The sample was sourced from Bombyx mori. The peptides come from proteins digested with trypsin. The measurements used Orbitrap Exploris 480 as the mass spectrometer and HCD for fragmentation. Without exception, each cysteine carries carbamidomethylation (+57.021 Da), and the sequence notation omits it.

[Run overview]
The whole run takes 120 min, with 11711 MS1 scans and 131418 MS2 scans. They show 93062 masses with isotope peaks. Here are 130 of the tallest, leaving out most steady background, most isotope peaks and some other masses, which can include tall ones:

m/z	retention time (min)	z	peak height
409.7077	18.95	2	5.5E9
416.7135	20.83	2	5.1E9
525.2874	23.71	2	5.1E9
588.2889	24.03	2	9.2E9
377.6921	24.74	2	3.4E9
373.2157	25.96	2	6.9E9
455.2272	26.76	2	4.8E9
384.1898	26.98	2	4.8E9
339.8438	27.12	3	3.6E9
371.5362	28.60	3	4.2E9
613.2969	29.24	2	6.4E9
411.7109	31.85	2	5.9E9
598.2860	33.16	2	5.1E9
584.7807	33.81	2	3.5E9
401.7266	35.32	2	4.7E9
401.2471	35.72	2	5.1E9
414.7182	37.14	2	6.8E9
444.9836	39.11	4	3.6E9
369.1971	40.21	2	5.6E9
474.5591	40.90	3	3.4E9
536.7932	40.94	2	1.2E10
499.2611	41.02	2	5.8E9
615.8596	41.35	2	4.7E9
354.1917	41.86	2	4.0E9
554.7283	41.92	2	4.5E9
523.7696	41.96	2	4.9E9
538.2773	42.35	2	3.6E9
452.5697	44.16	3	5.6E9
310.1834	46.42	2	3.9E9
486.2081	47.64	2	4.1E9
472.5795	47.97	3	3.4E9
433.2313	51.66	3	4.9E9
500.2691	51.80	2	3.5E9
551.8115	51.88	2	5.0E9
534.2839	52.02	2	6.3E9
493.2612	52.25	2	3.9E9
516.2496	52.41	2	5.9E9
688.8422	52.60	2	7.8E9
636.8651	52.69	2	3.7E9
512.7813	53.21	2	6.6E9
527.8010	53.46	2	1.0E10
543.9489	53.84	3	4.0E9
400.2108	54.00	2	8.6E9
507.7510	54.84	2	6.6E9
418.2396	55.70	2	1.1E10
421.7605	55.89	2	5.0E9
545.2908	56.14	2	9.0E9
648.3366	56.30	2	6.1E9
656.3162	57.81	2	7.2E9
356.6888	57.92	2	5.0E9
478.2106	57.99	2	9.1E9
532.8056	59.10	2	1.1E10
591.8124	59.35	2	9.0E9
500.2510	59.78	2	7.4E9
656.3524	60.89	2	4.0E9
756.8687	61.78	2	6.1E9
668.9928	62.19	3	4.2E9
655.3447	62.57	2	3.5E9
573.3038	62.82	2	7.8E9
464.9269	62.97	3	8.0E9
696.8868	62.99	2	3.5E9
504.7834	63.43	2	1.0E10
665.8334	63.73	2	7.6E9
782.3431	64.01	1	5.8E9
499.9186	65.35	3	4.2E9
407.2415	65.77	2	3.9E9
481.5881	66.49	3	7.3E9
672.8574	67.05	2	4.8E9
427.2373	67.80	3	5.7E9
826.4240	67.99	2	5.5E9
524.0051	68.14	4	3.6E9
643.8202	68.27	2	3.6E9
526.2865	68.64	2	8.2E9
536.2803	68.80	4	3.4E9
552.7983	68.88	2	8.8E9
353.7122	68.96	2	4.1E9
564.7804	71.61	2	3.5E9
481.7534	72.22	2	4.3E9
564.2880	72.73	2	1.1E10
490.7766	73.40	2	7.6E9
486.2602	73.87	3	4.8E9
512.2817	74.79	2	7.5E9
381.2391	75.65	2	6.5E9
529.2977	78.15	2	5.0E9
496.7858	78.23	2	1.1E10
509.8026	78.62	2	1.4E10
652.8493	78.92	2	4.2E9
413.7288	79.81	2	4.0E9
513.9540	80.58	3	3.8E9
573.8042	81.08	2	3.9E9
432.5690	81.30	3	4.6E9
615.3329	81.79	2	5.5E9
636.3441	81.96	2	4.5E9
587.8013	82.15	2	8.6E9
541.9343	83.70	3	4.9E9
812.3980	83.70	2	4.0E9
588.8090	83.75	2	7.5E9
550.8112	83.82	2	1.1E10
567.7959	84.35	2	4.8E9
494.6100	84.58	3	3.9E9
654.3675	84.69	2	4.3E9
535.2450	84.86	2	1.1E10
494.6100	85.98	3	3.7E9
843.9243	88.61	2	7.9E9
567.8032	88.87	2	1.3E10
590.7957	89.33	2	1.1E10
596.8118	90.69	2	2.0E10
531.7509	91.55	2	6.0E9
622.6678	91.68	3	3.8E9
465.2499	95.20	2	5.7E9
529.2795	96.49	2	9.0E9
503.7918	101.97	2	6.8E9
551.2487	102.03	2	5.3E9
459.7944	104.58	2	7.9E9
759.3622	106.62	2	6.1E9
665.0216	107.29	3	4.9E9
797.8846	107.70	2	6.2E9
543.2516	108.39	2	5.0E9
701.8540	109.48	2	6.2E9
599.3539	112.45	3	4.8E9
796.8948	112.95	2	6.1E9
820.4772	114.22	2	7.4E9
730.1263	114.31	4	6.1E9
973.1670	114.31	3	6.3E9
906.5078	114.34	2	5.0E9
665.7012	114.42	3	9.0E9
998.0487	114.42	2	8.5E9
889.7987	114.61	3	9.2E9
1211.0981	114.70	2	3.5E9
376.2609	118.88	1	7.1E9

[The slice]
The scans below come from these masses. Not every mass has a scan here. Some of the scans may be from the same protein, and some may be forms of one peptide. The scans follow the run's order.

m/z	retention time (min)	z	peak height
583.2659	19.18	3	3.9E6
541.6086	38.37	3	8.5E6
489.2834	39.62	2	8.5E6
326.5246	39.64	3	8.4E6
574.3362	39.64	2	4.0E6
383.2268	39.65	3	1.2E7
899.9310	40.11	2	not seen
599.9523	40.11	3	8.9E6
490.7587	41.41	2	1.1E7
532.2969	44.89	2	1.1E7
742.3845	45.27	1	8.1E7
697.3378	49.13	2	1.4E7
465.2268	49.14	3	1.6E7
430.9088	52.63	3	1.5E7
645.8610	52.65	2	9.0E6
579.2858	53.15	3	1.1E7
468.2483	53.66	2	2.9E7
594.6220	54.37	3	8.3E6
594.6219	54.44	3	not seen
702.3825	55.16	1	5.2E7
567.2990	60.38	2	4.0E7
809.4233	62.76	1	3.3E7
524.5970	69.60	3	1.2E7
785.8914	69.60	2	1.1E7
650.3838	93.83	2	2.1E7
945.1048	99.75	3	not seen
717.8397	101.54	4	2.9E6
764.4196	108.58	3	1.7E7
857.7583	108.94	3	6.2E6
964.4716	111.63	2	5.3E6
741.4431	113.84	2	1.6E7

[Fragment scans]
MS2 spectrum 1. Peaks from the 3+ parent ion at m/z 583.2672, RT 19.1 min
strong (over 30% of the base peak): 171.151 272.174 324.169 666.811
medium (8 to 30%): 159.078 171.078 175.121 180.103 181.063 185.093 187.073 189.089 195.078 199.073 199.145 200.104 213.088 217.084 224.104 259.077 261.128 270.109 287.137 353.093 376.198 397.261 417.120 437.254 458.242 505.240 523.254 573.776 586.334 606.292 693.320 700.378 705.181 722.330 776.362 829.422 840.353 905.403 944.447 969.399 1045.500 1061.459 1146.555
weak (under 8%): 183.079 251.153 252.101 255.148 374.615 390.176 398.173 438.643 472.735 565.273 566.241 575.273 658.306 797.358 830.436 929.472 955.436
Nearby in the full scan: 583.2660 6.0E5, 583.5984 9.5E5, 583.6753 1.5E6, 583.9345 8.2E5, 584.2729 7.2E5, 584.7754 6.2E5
Assignments:
  175.121 y1 +R
  272.174 y2 +P
  458.242 y4 +GE
  586.334 y5 +K
  700.378 y6 +N
  829.422 y7 +E
  944.447 y8 +D
  472.735 y8^2+
  1045.500 y9 +T
  523.254 y9^2+
  1146.555 y10 +T
  573.776 y10^2+
  666.811 y12^2+ +GE
  217.084 b2 +ES
  255.148 y2-17
  658.306 y12-17^2+
  722.330 y13-17^2+
  199.073 b2-18
  270.109 b3-18
  398.173 b4-18
  189.089 a2
  159.078 SA internal
  187.073 GE internal
  200.104 AQ internal
  287.137 SAQ internal
Possible sequences:
* ESAQGETTDENKGEPR (confident)

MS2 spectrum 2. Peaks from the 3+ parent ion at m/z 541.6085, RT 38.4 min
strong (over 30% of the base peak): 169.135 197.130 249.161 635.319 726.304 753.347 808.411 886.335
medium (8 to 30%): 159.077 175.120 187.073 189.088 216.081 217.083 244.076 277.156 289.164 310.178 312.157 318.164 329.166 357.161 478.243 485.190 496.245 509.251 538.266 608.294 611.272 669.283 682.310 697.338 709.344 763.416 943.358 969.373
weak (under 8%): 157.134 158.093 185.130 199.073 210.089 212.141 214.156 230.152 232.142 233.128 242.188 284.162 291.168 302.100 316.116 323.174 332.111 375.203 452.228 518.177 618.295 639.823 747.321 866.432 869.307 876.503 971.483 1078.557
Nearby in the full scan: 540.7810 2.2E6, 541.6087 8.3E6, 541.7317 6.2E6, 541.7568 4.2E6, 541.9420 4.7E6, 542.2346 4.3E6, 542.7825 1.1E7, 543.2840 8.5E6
Assignments:
  175.120 y1 +R
  375.203 y3 +AE
  538.266 y4 +Y
  635.319 y5 +P
  318.164 y5^2+
  763.416 y6 +K
  876.503 y7 +L
  1078.557 y9 +SD
  639.823 y11^2+ +AE
  697.338 y12^2+ +D
  230.152 b2 +TK
  747.321 b7
  158.093 y1-17
  618.295 y5-17
  212.141 b2-18
  971.483 b9-17
  316.116 DAE internal
  332.111 ESD internal
Possible sequences:
* TKDAESDLKPYAER (confident)

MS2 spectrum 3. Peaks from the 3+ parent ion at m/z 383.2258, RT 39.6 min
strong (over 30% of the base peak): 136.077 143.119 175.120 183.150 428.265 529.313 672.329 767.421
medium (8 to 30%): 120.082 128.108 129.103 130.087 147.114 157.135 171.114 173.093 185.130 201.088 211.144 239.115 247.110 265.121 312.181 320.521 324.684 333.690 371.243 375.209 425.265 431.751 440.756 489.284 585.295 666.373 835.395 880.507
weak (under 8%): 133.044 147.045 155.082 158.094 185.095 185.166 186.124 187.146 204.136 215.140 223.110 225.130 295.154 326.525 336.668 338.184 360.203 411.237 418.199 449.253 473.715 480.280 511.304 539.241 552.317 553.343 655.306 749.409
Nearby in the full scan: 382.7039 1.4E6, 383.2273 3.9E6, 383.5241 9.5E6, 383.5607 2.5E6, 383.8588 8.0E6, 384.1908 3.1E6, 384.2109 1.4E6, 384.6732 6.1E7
Assignments:
  175.120 y1 +R
  371.243 y3 +PV
  186.124 y3^2+
  428.265 y4 +G
  529.313 y5 +T
  666.373 y6 +H
  333.690 y6^2+
  767.421 y7 +T
  880.507 y8 +I
  440.756 y8^2+
  489.284 y9^2+ +P
  326.525 y9^3+
  171.114 b2 +AV
  158.094 y1-17
  411.237 y4-17
  511.304 y5-18
  324.684 y6-18^2+
  749.409 y7-18
  375.209 y7-18^2+
  431.751 y8-18^2+
  480.280 y9-18^2+
  143.119 a2
  155.082 GP internal
  183.150 PI-28 internal
  187.146 IT-28 internal
  211.144 PI internal
  215.140 IT internal
  239.115 TH internal
  449.253 PITH internal
Possible sequences:
* AVPITHTGPVR (confident)

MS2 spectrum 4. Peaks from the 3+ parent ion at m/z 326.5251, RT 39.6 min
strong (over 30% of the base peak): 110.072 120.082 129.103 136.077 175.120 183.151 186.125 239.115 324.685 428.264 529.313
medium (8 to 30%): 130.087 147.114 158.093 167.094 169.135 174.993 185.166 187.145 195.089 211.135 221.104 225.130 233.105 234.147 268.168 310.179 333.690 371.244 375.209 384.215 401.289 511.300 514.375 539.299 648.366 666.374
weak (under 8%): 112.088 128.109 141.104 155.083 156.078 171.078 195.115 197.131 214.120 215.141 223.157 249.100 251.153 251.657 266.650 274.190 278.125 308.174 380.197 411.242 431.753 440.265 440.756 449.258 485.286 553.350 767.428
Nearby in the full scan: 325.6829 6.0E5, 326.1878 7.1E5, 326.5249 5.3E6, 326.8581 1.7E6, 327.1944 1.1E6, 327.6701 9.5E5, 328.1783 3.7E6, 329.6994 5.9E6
Against scan 3, the neutral mass is about 170.10 Da lighter. The two peak together, so the shorter may have broken off the longer in the ion source. Shared peaks include that scan's y3, y3^2+, y4, y5, y6, y6^2+, y7 and y8^2+.
Assignments:
  175.120 y1 +R
  274.190 y2 +V
  371.244 y3 +P
  186.125 y3^2+
  428.264 y4 +G
  529.313 y5 +T
  666.374 y6 +H
  333.690 y6^2+
  767.428 y7 +T
  384.215 y7^2+
  440.756 y8^2+ +I
  449.258 b4
  225.130 b4^2+
  158.093 y1-17
  411.242 y4-17
  511.300 y5-18
  648.366 y6-18
  324.685 y6-18^2+
  375.209 y7-18^2+
  431.753 y8-18^2+
  266.650 b5-18^2+
  183.151 a2
  155.083 GP internal
  169.135 PV-28 internal
  187.145 IT-28 internal
  197.131 PV internal
  215.141 IT internal
  221.104 TH-18 internal
  239.115 TH internal
  110.072 Imm-H
  112.088 Imm-R-17
Possible sequences:
* PITHTGPVR (confident)

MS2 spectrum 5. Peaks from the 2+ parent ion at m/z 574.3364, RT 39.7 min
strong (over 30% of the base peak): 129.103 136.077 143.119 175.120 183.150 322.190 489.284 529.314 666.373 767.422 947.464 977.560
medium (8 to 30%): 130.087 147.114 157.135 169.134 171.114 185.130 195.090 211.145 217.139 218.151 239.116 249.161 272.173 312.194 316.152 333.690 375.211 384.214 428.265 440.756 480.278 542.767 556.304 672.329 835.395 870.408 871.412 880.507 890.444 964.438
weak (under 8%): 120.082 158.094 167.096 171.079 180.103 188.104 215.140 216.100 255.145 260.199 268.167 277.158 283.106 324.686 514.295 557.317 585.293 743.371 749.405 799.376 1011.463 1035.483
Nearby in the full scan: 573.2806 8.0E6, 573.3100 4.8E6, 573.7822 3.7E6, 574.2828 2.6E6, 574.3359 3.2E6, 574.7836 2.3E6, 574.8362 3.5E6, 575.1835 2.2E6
Same neutral mass as scan 3, in a different charge state and at about the same time. The peaks in common include that scan's y4, y5, y6, y6^2+, y7, y8, y8^2+ and y9^2+.
Assignments:
  175.120 y1 +R
  428.265 y4 +GPV
  529.314 y5 +T
  666.373 y6 +H
  333.690 y6^2+
  767.422 y7 +T
  384.214 y7^2+
  880.507 y8 +I
  440.756 y8^2+
  977.560 y9 +P
  489.284 y9^2+
  171.114 b2 +AV
  268.167 b3 +P
  158.094 y1-17
  324.686 y6-18^2+
  749.405 y7-18
  375.211 y7-18^2+
  480.278 y9-18^2+
  143.119 a2
  183.150 PI-28 internal
  211.145 PI internal
  215.140 IT internal
  239.116 TH internal
  312.194 PIT internal
Possible sequences:
* AVPITHTGPVR (confident)

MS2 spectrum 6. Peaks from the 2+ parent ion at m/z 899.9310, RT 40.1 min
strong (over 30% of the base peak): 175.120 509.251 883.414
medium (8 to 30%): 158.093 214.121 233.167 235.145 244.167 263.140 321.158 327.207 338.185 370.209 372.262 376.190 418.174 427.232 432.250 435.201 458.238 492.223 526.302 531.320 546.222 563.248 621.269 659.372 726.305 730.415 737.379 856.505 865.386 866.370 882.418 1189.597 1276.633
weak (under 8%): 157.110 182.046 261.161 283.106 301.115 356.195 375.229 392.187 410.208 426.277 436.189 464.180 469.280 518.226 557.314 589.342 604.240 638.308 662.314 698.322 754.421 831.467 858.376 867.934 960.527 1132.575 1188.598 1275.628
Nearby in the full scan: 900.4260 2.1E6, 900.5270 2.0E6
Assignments:
  244.167 y2 +PK
  372.262 y3 +K
  659.372 y6 +ATD
  730.415 y7 +A
  831.467 y8 +T
  1188.598 y12
  1275.628 y13 +S
  261.161 b2 +IF
  376.190 b3 +D
  469.280 y4-18
  233.167 a2
  1189.597 y12 iso1
  1276.633 y13 iso1
Possible sequences:
* IFDM(+15.99)SGGDQTAATDKPK picked at isotope +1 (fairly confident)

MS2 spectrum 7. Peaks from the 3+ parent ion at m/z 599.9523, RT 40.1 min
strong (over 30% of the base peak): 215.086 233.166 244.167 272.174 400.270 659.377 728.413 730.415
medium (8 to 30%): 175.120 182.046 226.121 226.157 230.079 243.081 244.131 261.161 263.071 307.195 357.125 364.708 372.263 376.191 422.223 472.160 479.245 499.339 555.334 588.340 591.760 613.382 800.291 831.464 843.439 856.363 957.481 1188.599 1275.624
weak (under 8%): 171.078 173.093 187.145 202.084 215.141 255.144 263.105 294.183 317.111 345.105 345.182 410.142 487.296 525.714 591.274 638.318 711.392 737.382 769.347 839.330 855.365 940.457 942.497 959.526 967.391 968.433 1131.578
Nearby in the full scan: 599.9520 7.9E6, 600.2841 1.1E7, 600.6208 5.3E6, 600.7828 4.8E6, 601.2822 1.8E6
Assignments:
  244.167 y2 +PK
  372.263 y3 +K
  487.296 y4 +D
  588.340 y5 +T
  659.377 y6 +A
  730.415 y7 +A
  831.464 y8 +T
  959.526 y9 +Q
  1131.578 y11 +GD
  1188.599 y12 +G
  1275.624 y13 +S
  638.318 y13^2+
  769.347 y15^2+ +DM(+15.99)
  261.161 b2 +IF
  376.191 b3 +D
  839.330 b8
  967.391 b9 +Q
  226.157 y2-18
  942.497 y9-17
  233.166 a2
  202.084 SGG internal
  226.121 TAA-18 internal
  230.079 GGD internal
  244.131 TAA internal
  317.111 SGGD internal
  345.182 TDK internal
  410.142 FDM(+15.99) internal
Possible sequences:
* IFDM(+15.99)SGGDQTAATDKPK (confident)

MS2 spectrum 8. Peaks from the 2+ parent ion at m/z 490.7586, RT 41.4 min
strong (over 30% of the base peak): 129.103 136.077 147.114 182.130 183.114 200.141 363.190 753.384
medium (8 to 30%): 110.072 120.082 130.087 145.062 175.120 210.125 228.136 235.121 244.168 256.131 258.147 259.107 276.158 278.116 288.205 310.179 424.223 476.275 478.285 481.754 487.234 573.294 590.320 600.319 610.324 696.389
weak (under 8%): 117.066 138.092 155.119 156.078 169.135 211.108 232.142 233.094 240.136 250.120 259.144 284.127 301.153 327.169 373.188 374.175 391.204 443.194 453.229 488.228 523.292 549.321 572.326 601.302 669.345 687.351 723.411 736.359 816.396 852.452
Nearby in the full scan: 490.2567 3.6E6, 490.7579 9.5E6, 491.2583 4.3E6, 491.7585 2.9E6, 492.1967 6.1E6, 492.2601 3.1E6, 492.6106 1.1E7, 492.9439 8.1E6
Assignments:
  147.114 y1 +K
  276.158 y2 +E
  363.190 y3 +S
  476.275 y4 +L
  590.320 y5 +N
  753.384 y6 +Y
  852.452 y7 +V
  228.136 b2 +QV
  391.204 b3 +Y
  129.103 y1-18
  130.087 y1-17
  258.147 y2-18
  573.294 y5-17
  736.359 y6-17
  210.125 b2-18
  211.108 b2-17
  373.188 b3-18
  374.175 b3-17
  487.234 b4-18
  600.319 b5-18
  601.302 b5-17
  687.351 b6-18
  816.396 b7-18
  200.141 a2
  481.754 parent-18^2+
  250.120 YN-28 internal
  278.116 YN internal
  136.077 Imm-Y
Possible sequences:
* QVYNLSEK (confident)
Another precursor seems to contribute: SGNLSVNYK [z=2] - b2 145.062, b3 259.107, y2 310.179, y3 424.223, y4 523.292, y5 610.324, y6 723.411

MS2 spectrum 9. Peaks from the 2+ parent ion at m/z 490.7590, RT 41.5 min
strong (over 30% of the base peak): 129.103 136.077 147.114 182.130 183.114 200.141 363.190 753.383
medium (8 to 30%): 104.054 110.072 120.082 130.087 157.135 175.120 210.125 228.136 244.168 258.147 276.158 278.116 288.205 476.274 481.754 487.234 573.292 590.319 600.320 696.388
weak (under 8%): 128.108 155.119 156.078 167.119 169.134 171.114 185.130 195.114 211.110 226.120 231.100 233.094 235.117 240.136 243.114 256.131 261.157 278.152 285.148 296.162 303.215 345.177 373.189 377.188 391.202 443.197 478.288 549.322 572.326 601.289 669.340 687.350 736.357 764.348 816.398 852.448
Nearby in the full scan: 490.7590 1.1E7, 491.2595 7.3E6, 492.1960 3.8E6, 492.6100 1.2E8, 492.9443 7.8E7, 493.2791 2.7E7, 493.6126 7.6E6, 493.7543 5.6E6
The same precursor as scan 8 and at about the same time. Recurring here: that scan's b3, y1, y2, y3, y4, y5, y6 and y7.
Assignments:
  147.114 y1 +K
  276.158 y2 +E
  363.190 y3 +S
  476.274 y4 +L
  590.319 y5 +N
  753.383 y6 +Y
  852.448 y7 +V
  228.136 b2 +QV
  391.202 b3 +Y
  129.103 y1-18
  130.087 y1-17
  258.147 y2-18
  345.177 y3-18
  573.292 y5-17
  736.357 y6-17
  210.125 b2-18
  211.110 b2-17
  373.189 b3-18
  487.234 b4-18
  600.320 b5-18
  687.350 b6-18
  816.398 b7-18
  200.141 a2
  481.754 parent-18^2+
  278.116 YN internal
  136.077 Imm-Y
Possible sequences:
* QVYNLSEK (confident)

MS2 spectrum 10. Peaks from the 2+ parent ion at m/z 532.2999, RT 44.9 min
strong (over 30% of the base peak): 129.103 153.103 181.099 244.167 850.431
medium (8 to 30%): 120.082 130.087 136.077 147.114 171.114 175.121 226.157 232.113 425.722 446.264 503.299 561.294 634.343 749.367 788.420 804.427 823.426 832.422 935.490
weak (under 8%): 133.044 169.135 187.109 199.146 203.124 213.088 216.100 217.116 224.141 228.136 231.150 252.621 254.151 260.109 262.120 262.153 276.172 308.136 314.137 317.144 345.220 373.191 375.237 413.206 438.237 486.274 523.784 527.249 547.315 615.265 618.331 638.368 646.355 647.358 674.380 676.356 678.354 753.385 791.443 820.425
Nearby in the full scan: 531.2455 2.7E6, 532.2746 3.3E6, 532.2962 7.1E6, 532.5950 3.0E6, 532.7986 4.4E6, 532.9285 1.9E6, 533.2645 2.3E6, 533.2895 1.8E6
Assignments:
  147.114 y1 +K
  244.167 y2 +P
  345.220 y3 +T
  446.264 y4 +T
  561.294 y5 +D
  674.380 y6 +I
  788.420 y7 +N
  935.490 y8 +F
  276.172 b2 +KF
  503.299 b4 +NI
  618.331 b5 +D
  820.425 b7 +TT
  129.103 y1-18
  130.087 y1-17
  226.157 y2-18
  373.191 b3-17
  486.274 b4-17
  523.784 parent-17^2+
  120.082 Imm-F
Possible sequences:
* KFNIDTTPK (fairly confident)

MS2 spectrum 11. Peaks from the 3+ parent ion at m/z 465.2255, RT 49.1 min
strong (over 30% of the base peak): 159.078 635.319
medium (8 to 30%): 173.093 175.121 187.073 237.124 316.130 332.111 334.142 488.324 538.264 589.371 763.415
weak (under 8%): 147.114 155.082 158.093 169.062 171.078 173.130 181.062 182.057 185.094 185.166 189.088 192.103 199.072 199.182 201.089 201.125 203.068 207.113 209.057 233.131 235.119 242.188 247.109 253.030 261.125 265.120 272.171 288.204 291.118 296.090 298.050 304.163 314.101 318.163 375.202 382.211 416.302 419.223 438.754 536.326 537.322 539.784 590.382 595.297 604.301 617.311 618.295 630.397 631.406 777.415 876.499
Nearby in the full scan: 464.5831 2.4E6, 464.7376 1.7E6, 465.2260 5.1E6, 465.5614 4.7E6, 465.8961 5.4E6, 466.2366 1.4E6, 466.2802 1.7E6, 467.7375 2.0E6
Compared with scan 2, this peptide measures about 229.15 Da lighter. Shared peaks include that scan's y1, y3, y4, y5, y5^2+, y6 and y7.
Assignments:
  175.121 y1 +R
  304.163 y2 +E
  375.202 y3 +A
  538.264 y4 +Y
  635.319 y5 +P
  318.163 y5^2+
  763.415 y6 +K
  382.211 y6^2+
  876.499 y7 +L
  438.754 y7^2+
  539.784 y9^2+ +SD
  604.301 y10^2+ +E
  187.073 b2 +DA
  158.093 y1-17
  261.125 y4-17^2+
  617.311 y5-18
  618.295 y5-17
  595.297 y10-18^2+
  169.062 b2-18
  159.078 a2
  173.093 AE-28 internal
  201.089 AE internal
  203.068 SD internal
  242.188 LK internal
  314.101 ESD-18 internal
  332.111 ESD internal
Possible sequences:
* DAESDLKPYAER (confident)

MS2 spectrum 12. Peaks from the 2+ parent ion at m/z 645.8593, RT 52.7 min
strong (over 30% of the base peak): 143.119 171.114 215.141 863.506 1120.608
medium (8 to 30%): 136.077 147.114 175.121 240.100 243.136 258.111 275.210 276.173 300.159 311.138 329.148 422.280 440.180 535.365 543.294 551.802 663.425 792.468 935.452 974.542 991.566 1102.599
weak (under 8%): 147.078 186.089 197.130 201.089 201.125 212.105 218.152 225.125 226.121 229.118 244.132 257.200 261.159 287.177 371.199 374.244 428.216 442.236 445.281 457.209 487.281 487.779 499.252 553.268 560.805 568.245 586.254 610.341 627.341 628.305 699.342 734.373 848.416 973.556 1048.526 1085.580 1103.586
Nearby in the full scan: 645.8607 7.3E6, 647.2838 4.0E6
Assignments:
  147.114 y1 +K
  275.210 y2 +K
  422.280 y3 +F
  535.365 y4 +I
  663.425 y5 +Q
  792.468 y6 +E
  863.506 y7 +A
  991.566 y8 +Q
  1120.608 y9 +E
  560.805 y9^2+
  610.341 y10^2+ +V
  171.114 b2 +AV
  300.159 b3 +E
  428.216 b4 +Q
  499.252 b5 +A
  257.200 y2-18
  973.556 y8-18
  974.542 y8-17
  487.281 y8-18^2+
  1102.599 y9-18
  1103.586 y9-17
  551.802 y9-18^2+
  143.119 a2
  201.089 AE internal
  201.125 VE-28 internal
  229.118 VE internal
  240.100 EQ-18 internal
  258.111 EQ internal
  276.173 FK internal
  311.138 EQA-18 internal
  329.148 EQA internal
  442.236 AEQI internal
  457.209 QAEQ internal
Possible sequences:
* AVEQAEQIFKK (confident)

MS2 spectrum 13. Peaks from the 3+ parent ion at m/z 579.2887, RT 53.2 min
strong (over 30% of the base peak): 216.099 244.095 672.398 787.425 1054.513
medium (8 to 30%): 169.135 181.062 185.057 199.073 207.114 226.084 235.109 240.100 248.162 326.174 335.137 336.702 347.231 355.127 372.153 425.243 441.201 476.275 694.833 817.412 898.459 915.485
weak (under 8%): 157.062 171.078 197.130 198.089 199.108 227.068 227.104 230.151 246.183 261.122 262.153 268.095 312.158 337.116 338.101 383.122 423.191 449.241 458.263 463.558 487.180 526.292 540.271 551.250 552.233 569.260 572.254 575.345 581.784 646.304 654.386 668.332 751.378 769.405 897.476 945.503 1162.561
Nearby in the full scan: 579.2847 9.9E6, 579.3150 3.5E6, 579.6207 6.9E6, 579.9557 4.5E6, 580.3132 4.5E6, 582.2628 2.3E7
Assignments:
  262.153 y2 +SR
  817.412 y7
  945.503 y8 +K
  1162.561 y10 +GC
  581.784 y10^2+
  646.304 y11^2+ +E
  694.833 y12^2+ +P
  463.558 y12^3+
  751.378 y13^2+ +L
  235.109 b2 +YA
  207.114 a2
Possible sequences:
* YALPEGCKPETVESR (fairly confident)

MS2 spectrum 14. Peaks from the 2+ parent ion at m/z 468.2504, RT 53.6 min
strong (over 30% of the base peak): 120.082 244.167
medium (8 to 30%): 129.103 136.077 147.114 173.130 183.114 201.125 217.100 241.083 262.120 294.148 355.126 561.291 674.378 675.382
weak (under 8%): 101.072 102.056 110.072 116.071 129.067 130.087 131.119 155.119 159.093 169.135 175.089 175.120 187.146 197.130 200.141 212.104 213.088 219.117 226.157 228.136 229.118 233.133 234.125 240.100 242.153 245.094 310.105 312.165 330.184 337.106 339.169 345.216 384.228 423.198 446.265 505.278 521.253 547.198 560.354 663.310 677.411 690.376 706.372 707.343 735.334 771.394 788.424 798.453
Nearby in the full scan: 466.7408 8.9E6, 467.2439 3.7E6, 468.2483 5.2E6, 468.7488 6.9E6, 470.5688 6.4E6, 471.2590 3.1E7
Compared with scan 10, the neutral mass is about 128.10 Da lighter. Recurring here: scan 10's y1, y2, y3, y4, y5, y6 and y7.
Assignments:
  147.114 y1 +K
  244.167 y2 +P
  345.216 y3 +T
  446.265 y4 +T
  561.291 y5 +D
  674.378 y6 +I
  788.424 y7 +N
  262.120 b2 +FN
  129.103 y1-18
  130.087 y1-17
  226.157 y2-18
  771.394 y7-17
  245.094 b2-17
  234.125 a2
  200.141 NI-28 internal
  201.125 ID-28 internal
  228.136 NI internal
  229.118 ID internal
  120.082 Imm-F
Possible sequences:
* FNIDTTPK (fairly confident)

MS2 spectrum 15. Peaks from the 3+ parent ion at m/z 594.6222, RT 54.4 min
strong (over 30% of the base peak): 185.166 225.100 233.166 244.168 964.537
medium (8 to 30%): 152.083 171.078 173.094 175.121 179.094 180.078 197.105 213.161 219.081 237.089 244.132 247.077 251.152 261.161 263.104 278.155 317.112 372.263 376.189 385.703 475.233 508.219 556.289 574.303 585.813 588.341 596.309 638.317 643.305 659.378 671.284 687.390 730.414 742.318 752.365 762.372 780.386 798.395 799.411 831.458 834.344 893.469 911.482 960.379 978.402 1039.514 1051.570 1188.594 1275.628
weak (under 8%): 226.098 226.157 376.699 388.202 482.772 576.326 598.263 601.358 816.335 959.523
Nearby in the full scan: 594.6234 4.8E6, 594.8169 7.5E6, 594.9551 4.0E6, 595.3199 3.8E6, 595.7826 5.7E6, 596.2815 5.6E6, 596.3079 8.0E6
Against scan 7, the neutral mass is about 15.99 Da lighter. Recurring here: that scan's y5, y6, y7, y8, y9, y12, y13 and y13^2+.
Assignments:
  244.168 y2 +PK
  372.263 y3 +K
  588.341 y5 +TD
  659.378 y6 +A
  730.414 y7 +A
  831.458 y8 +T
  959.523 y9 +Q
  1188.594 y12 +GGD
  1275.628 y13 +S
  638.317 y13^2+
  261.161 b2 +IF
  376.189 b3 +D
  226.157 y2-18
  233.166 a2
  244.132 TAA internal
  317.112 SGGD internal
Possible sequences:
* IFDMSGGDQTAATDKPK (confident)

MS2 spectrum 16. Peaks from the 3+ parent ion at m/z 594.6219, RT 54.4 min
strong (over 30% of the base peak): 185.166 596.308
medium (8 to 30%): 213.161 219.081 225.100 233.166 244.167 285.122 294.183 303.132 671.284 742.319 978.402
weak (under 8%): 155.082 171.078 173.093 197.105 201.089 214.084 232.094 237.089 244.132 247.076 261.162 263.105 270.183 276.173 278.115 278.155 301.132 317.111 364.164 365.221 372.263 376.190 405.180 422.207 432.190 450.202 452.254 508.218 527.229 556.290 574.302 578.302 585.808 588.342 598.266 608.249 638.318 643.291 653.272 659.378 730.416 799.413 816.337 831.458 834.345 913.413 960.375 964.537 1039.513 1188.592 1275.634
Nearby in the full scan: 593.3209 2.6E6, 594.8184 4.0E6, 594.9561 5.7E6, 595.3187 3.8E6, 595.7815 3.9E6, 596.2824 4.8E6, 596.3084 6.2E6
Same precursor as scan 15 and at about the same time. Recurring here: that scan's y3, y5, y6, y7, y8, y12, y13 and y13^2+.
Assignments:
  244.167 y2 +PK
  372.263 y3 +K
  588.342 y5 +TD
  659.378 y6 +A
  730.416 y7 +A
  831.458 y8 +T
  1188.592 y12
  1275.634 y13 +S
  638.318 y13^2+
  261.162 b2 +IF
  376.190 b3 +D
  233.166 a2
Possible sequences:
* IFDMSGGDQTAATDKPK (confident)

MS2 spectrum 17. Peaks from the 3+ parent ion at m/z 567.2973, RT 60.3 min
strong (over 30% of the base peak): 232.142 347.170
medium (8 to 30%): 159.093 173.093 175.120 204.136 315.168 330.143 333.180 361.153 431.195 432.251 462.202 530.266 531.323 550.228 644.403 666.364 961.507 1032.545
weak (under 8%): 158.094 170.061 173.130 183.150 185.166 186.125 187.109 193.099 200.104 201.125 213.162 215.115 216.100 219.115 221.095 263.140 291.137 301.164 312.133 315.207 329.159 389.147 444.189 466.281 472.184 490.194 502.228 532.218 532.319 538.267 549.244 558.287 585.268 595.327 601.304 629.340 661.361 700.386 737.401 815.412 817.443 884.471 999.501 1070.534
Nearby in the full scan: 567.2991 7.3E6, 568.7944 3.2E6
Assignments:
  466.281 y3 +YRK
  595.327 y4 +E
  666.364 y5 +A
  737.401 y6 +A
  884.471 y7 +F
  999.501 y8 +D
  1070.534 y9 +A
  629.340 b5
  700.386 b6 +A
  815.412 b7 +D
  159.093 Imm-W
Possible sequences:
* KVWSQADFAAEYRK picked at isotope +1 (fairly confident)

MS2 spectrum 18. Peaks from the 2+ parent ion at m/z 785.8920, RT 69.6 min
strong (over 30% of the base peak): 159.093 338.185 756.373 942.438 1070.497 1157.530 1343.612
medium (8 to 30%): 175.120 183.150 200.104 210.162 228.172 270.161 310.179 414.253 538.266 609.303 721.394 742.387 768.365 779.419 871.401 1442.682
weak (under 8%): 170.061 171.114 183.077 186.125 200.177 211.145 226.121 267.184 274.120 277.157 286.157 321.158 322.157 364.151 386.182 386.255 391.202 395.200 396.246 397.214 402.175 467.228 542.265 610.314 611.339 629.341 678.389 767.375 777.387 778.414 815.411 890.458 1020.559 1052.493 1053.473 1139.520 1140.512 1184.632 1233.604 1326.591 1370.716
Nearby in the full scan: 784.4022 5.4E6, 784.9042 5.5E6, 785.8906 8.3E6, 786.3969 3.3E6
Assignments:
  175.120 y1 +R
  338.185 y2 +Y
  467.228 y3 +E
  538.266 y4 +A
  609.303 y5 +A
  756.373 y6 +F
  871.401 y7 +D
  942.438 y8 +A
  1070.497 y9 +Q
  1157.530 y10 +S
  1343.612 y11 +W
  1442.682 y12 +V
  228.172 b2 +KV
  414.253 b3 +W
  629.341 b5 +SQ
  815.411 b7 +AD
  1233.604 b11
  321.158 y2-17
  1052.493 y9-18
  1053.473 y9-17
  1139.520 y10-18
  1140.512 y10-17
  1326.591 y11-17
  210.162 b2-18
  211.145 b2-17
  396.246 b3-18
  611.339 b5-18
  200.177 a2
  386.255 a3
  200.104 QA internal
  274.120 WS internal
  286.157 VW internal
  364.151 AEY internal
  159.093 Imm-W
Possible sequences:
* KVWSQADFAAEYR (confident)

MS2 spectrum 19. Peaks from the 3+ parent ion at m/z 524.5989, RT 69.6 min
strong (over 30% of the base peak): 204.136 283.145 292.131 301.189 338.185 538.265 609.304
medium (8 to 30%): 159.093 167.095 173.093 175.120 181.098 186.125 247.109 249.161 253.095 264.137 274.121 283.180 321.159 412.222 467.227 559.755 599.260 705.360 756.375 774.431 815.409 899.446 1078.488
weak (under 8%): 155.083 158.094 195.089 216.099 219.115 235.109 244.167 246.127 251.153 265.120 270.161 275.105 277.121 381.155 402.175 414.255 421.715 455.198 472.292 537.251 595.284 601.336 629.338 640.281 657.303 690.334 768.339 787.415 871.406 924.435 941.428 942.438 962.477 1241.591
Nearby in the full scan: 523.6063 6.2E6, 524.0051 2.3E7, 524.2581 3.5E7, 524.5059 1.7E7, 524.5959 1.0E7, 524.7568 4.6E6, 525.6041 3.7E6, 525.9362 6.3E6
Assignments:
  175.120 y1 +R
  338.185 y2 +Y
  467.227 y3 +E
  538.265 y4 +A
  609.304 y5 +A
  756.375 y6 +F
  871.406 y7 +D
  942.438 y8 +A
  414.255 b3 +KVW
  629.338 b5 +SQ
  815.409 b7 +AD
  962.477 b8 +F
  158.094 y1-17
  321.159 y2-17
  924.435 y8-18
  787.415 a7
  159.093 Imm-W
Possible sequences:
* KVWSQADFAAEYR picked at isotope +1 (confident)

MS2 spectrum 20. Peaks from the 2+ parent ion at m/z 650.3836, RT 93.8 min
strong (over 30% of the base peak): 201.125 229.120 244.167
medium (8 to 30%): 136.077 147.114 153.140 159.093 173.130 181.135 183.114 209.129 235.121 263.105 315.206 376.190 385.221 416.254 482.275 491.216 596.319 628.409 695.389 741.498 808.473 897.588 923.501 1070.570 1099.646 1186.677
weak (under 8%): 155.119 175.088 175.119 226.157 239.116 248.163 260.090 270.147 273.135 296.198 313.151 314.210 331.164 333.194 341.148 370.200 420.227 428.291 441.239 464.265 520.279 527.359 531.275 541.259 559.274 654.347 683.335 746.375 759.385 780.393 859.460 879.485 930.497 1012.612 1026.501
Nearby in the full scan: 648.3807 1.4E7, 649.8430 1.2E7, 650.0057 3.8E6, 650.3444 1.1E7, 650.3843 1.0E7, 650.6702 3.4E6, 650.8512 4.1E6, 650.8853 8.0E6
Assignments:
  147.114 y1 +K
  244.167 y2 +P
  315.206 y3 +A
  428.291 y4 +I
  527.359 y5 +V
  628.409 y6 +T
  741.498 y7 +L
  897.588 y9 +GV
  1012.612 y10 +D
  1099.646 y11 +S
  1186.677 y12 +S
  201.125 b2 +LS
  559.274 b6
  226.157 y2-18
  183.114 b2-18
  270.147 b3-18
  541.259 b6-18
  654.347 b7-18
  173.130 a2
  260.090 SDG internal
  296.198 VLT-18 internal
  314.210 VLT internal
Possible sequences:
* LSSDGVLTVIAPK (confident)
Another precursor seems to contribute: DLFDIVNPHTK [z=2] - b2 229.120, y2 248.163, b3 376.190, y3 385.221, y4 482.275, b4 491.216, y5 596.319, y6 695.389, y7 808.473, y8 923.501, y9 1070.570

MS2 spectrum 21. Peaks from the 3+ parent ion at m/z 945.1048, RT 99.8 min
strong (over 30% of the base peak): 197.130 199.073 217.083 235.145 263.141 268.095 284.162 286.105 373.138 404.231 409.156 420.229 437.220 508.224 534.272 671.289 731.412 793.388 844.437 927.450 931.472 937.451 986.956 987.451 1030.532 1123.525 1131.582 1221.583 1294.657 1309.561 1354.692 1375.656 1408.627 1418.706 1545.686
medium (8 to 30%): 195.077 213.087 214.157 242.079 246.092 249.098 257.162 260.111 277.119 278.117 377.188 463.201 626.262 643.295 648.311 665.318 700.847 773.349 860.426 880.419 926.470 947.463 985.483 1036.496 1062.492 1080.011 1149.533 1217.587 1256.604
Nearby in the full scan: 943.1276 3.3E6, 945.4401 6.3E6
Assignments:
  437.220 y3 +FDR
  793.388 y7
  1062.492 y10 +GPD
  1149.533 y11 +S
  1309.561 y12 +C
  1408.627 y13 +V
  1545.686 y14 +H
  773.349 y14^2+
  986.956 y18^2+
  1036.496 y19^2+ +V
  1080.011 y20^2+ +S
  1123.525 y21^2+ +S
  1221.583 y23^2+ +PV
  217.083 b2 +DT
  648.311 y5-17
  987.451 y9-18
  1256.604 y24-17^2+
  199.073 b2-18
  286.105 b3-18
  373.138 b4-18
  284.162 SPV internal
Possible sequences:
* DTSSPVSSVVDNVHVCSGPDAGLDFDR picked at isotope +1 (confident)

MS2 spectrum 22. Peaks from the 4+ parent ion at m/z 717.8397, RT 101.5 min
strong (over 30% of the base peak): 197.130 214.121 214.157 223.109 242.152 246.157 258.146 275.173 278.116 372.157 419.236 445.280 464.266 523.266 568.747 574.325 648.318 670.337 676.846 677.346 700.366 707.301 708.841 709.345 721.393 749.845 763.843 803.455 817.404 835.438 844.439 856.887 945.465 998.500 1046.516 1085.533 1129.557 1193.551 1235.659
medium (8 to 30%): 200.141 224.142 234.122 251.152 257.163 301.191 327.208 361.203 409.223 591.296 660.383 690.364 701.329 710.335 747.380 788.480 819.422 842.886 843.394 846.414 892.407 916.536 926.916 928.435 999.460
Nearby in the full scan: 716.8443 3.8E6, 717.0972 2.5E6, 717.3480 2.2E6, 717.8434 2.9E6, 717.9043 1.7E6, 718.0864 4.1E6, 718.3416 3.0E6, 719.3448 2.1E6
Assignments:
  275.173 y2 +QK
  445.280 y4 +GL
  574.325 y5 +E
  721.393 y6 +F
  361.203 y6^2+
  835.438 y7 +N
  998.500 y8 +Y
  1085.533 y9 +S
  214.121 b2 +NV
  327.208 b3 +L
  464.266 b4 +H
  710.335 b6 +MD
  568.747 b10^2+
  707.301 b13^2+ +YGG
  763.843 b14^2+ +L
  856.887 b15^2+ +W
  892.407 b16^2+ +A
  257.163 y2-18
  258.146 y2-17
  409.223 y7-18^2+
  926.916 b17-18^2+
  278.116 YGG internal
Possible sequences:
* NVLHMDSSDHYGGLWASYNFEGLQK (fairly confident)

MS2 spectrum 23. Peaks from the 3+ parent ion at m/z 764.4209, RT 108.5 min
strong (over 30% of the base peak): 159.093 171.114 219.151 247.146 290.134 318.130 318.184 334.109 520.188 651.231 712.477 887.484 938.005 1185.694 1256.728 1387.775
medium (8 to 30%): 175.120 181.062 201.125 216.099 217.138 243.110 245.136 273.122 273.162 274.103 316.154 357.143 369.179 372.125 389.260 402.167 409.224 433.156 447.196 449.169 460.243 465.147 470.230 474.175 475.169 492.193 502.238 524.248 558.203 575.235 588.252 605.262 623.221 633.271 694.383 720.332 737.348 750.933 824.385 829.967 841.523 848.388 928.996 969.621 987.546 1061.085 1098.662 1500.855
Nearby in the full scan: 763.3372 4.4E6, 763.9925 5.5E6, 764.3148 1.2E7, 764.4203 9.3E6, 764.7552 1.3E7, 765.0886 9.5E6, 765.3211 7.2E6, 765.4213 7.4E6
Assignments:
  175.120 y1 +R
  712.477 y6
  841.523 y7 +E
  969.621 y8 +K
  1098.662 y9 +E
  1185.694 y10 +S
  1256.728 y11 +A
  1387.775 y12 +M
  1500.855 y13 +I
  750.933 y13^2+
  829.967 y15^2+ +GT
  887.484 y16^2+ +N(+0.98)
  938.005 y17^2+ +T
  987.546 y18^2+ +V
  1061.085 y19^2+ +F
  171.114 b2 +AV
  318.184 b3 +F
  928.996 y17-18^2+
  316.154 VTN(+0.98) internal
Possible sequences:
* AVFVTN(+0.98)GTIMASEKEPLTLLR (confident)

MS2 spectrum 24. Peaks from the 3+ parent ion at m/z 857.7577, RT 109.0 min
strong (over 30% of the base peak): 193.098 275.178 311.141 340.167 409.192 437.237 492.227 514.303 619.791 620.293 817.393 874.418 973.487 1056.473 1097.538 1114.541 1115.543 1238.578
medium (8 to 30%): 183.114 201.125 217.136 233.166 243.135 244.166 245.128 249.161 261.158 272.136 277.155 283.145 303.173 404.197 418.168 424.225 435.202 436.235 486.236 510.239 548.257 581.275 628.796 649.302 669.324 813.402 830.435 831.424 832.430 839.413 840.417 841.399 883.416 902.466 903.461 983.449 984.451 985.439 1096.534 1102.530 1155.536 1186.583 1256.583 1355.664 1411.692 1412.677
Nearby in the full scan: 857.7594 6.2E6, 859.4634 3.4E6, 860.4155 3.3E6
Assignments:
  244.166 y2 +PK
  404.197 y3 +C
  548.257 y5 +GS
  649.302 y6 +T
  817.393 y8 +PA
  409.192 y8^2+
  874.418 y9 +G
  973.487 y10 +V
  1102.530 y11 +E
  245.128 b2 +FP
  985.439 b9
  1056.473 b10 +A
  1155.536 b11 +V
  1256.583 b12 +T
  1355.664 b13 +V
  1238.578 b12-18
  217.136 a2
Possible sequences:
* FPPLADDDNAVTVLEVGPATGSCPK picked at isotope +1 (confident)

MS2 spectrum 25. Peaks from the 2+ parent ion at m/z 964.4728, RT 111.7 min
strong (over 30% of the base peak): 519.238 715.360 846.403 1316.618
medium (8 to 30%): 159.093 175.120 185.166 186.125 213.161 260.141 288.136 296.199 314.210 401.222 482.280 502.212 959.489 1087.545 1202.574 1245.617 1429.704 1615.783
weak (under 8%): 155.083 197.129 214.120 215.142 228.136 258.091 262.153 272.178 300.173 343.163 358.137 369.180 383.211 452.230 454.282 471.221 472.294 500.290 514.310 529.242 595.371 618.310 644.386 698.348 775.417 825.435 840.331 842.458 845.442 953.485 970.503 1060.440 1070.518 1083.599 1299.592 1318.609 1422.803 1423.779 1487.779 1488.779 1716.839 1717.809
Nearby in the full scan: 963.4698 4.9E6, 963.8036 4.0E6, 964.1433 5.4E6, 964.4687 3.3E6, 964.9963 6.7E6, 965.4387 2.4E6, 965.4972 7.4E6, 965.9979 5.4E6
Assignments:
  175.120 y1 +R
  262.153 y2 +S
  519.238 y4 +PC
  618.310 y5 +V
  715.360 y6 +P
  846.403 y7 +M
  959.489 y8 +L
  1087.545 y9 +Q
  1202.574 y10 +D
  1299.592 y11 +N(-17.03)
  213.161 b2 +VL
  314.210 b3 +T
  502.212 y4-17
  1070.518 y9-17
  296.199 b3-18
  1488.779 b13-18
  185.166 a2
  197.129 PV internal
  215.142 LT internal
  258.091 PC internal
  159.093 Imm-W
Possible sequences:
* VLTW(+15.99)LN(-17.03)DQLMPVPCSR (tentative)

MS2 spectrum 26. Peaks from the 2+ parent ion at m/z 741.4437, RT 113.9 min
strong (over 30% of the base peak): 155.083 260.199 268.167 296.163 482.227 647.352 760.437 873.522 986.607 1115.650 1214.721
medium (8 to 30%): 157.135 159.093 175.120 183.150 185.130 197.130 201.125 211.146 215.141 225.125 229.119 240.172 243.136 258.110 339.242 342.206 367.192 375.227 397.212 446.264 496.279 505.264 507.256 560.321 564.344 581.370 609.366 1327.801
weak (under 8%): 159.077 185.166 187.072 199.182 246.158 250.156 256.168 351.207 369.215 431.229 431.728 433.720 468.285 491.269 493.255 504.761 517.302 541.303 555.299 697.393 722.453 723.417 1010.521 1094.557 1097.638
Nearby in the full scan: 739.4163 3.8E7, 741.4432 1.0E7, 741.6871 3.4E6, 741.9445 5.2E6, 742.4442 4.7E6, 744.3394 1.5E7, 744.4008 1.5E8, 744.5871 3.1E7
Assignments:
  175.120 y1 +R
  246.158 y2 +A
  560.321 y5 +SNI
  647.352 y6 +S
  760.437 y7 +I
  873.522 y8 +L
  986.607 y9 +L
  1115.650 y10 +E
  1214.721 y11 +V
  1327.801 y12 +L
  155.083 b2 +GP
  268.167 b3 +L
  496.279 b5 +VE
  609.366 b6 +L
  722.453 b7 +L
  1097.638 y10-18
  250.156 b3-18
  240.172 a3
  468.285 a5
  581.370 a6
  157.135 IA-28 internal
  183.150 PL-28 internal
  185.130 IA internal
  201.125 IS internal
  211.146 PL internal
  215.141 EL-28 internal
  225.125 EL-18 internal
  229.119 VE internal
  243.136 EL internal
  342.206 LVE internal
Possible sequences:
* GPLVELLISSNIAR (confident)

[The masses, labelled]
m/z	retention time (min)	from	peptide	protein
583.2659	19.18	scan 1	ESAQGETTDENKGEPR	Rab proteins geranylgeranyltransferase component A (A0A8R1WKF3)
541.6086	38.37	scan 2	TKDAESDLKPYAER	Rab proteins geranylgeranyltransferase component A (A0A8R1WKF3)
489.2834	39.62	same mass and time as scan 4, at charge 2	PITHTGPVR	SHSP domain-containing protein (A0A8R1WPL3)
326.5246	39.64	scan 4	PITHTGPVR	SHSP domain-containing protein (A0A8R1WPL3)
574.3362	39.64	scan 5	AVPITHTGPVR	SHSP domain-containing protein (A0A8R1WPL3)
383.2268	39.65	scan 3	AVPITHTGPVR	SHSP domain-containing protein (A0A8R1WPL3)
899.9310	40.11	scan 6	IFDM(+15.99)SGGDQTAATDKPK picked at isotope +1	Rab proteins geranylgeranyltransferase component A (A0A8R1WKF3)
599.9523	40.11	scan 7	IFDM(+15.99)SGGDQTAATDKPK	Rab proteins geranylgeranyltransferase component A (A0A8R1WKF3)
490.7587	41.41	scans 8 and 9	QVYNLSEK	Rab proteins geranylgeranyltransferase component A (A0A8R1WKF3)
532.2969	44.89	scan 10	KFNIDTTPK	Rab proteins geranylgeranyltransferase component A (A0A8R1WKF3)
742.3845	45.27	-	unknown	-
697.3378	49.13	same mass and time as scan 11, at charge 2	DAESDLKPYAER	Rab proteins geranylgeranyltransferase component A (A0A8R1WKF3)
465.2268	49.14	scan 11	DAESDLKPYAER	Rab proteins geranylgeranyltransferase component A (A0A8R1WKF3)
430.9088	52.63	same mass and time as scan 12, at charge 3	AVEQAEQIFKK	Rab proteins geranylgeranyltransferase component A (A0A8R1WKF3)
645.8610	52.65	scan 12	AVEQAEQIFKK	Rab proteins geranylgeranyltransferase component A (A0A8R1WKF3)
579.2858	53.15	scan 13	YALPEGCKPETVESR	SHSP domain-containing protein (A0A8R1WPL3)
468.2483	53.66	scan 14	FNIDTTPK	Rab proteins geranylgeranyltransferase component A (A0A8R1WKF3)
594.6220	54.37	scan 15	IFDMSGGDQTAATDKPK	Rab proteins geranylgeranyltransferase component A (A0A8R1WKF3)
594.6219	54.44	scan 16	IFDMSGGDQTAATDKPK	Rab proteins geranylgeranyltransferase component A (A0A8R1WKF3)
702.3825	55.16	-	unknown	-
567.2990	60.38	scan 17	KVWSQADFAAEYRK picked at isotope +1	Rab proteins geranylgeranyltransferase component A (A0A8R1WKF3)
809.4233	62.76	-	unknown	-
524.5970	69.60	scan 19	KVWSQADFAAEYR picked at isotope +1	Rab proteins geranylgeranyltransferase component A (A0A8R1WKF3)
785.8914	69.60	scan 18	KVWSQADFAAEYR	Rab proteins geranylgeranyltransferase component A (A0A8R1WKF3)
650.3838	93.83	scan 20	LSSDGVLTVIAPK	SHSP domain-containing protein (A0A8R1WPL3)
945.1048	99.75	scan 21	DTSSPVSSVVDNVHVCSGPDAGLDFDR picked at isotope +1	Rab proteins geranylgeranyltransferase component A (A0A8R1WKF3)
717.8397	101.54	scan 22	NVLHMDSSDHYGGLWASYNFEGLQK	Rab proteins geranylgeranyltransferase component A (A0A8R1WKF3)
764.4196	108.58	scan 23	AVFVTN(+0.98)GTIMASEKEPLTLLR	Rab proteins geranylgeranyltransferase component A (A0A8R1WKF3)
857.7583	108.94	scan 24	FPPLADDDNAVTVLEVGPATGSCPK picked at isotope +1	Rab proteins geranylgeranyltransferase component A (A0A8R1WKF3)
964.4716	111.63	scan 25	VLTW(+15.99)LN(-17.03)DQLMPVPCSR (only a guess)	Rab proteins geranylgeranyltransferase component A (A0A8R1WKF3), if the peptide is right
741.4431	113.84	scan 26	GPLVELLISSNIAR	Rab proteins geranylgeranyltransferase component A (A0A8R1WKF3)

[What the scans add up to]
- Scans 1, 2, 6, 7, 8, 9, 10, 11, 12, 14, 15, 16, 17, 18, 19, 21, 22, 23, 24 and 26: 15 peptides of Rab proteins geranylgeranyltransferase component A (101740100, A0A8R1WKF3). These scans cover residues 34-58, 72-79, 85-122, 128-141, 347-392, 404-434 and 445-482 of its 523 residues. Scan 25 may belong here too.
- Scans 3, 4, 5, 13 and 20: 4 peptides of SHSP domain-containing protein (101743710, A0A8R1WPL3). These scans cover residues 116-143 and 152-162 of its 188 residues.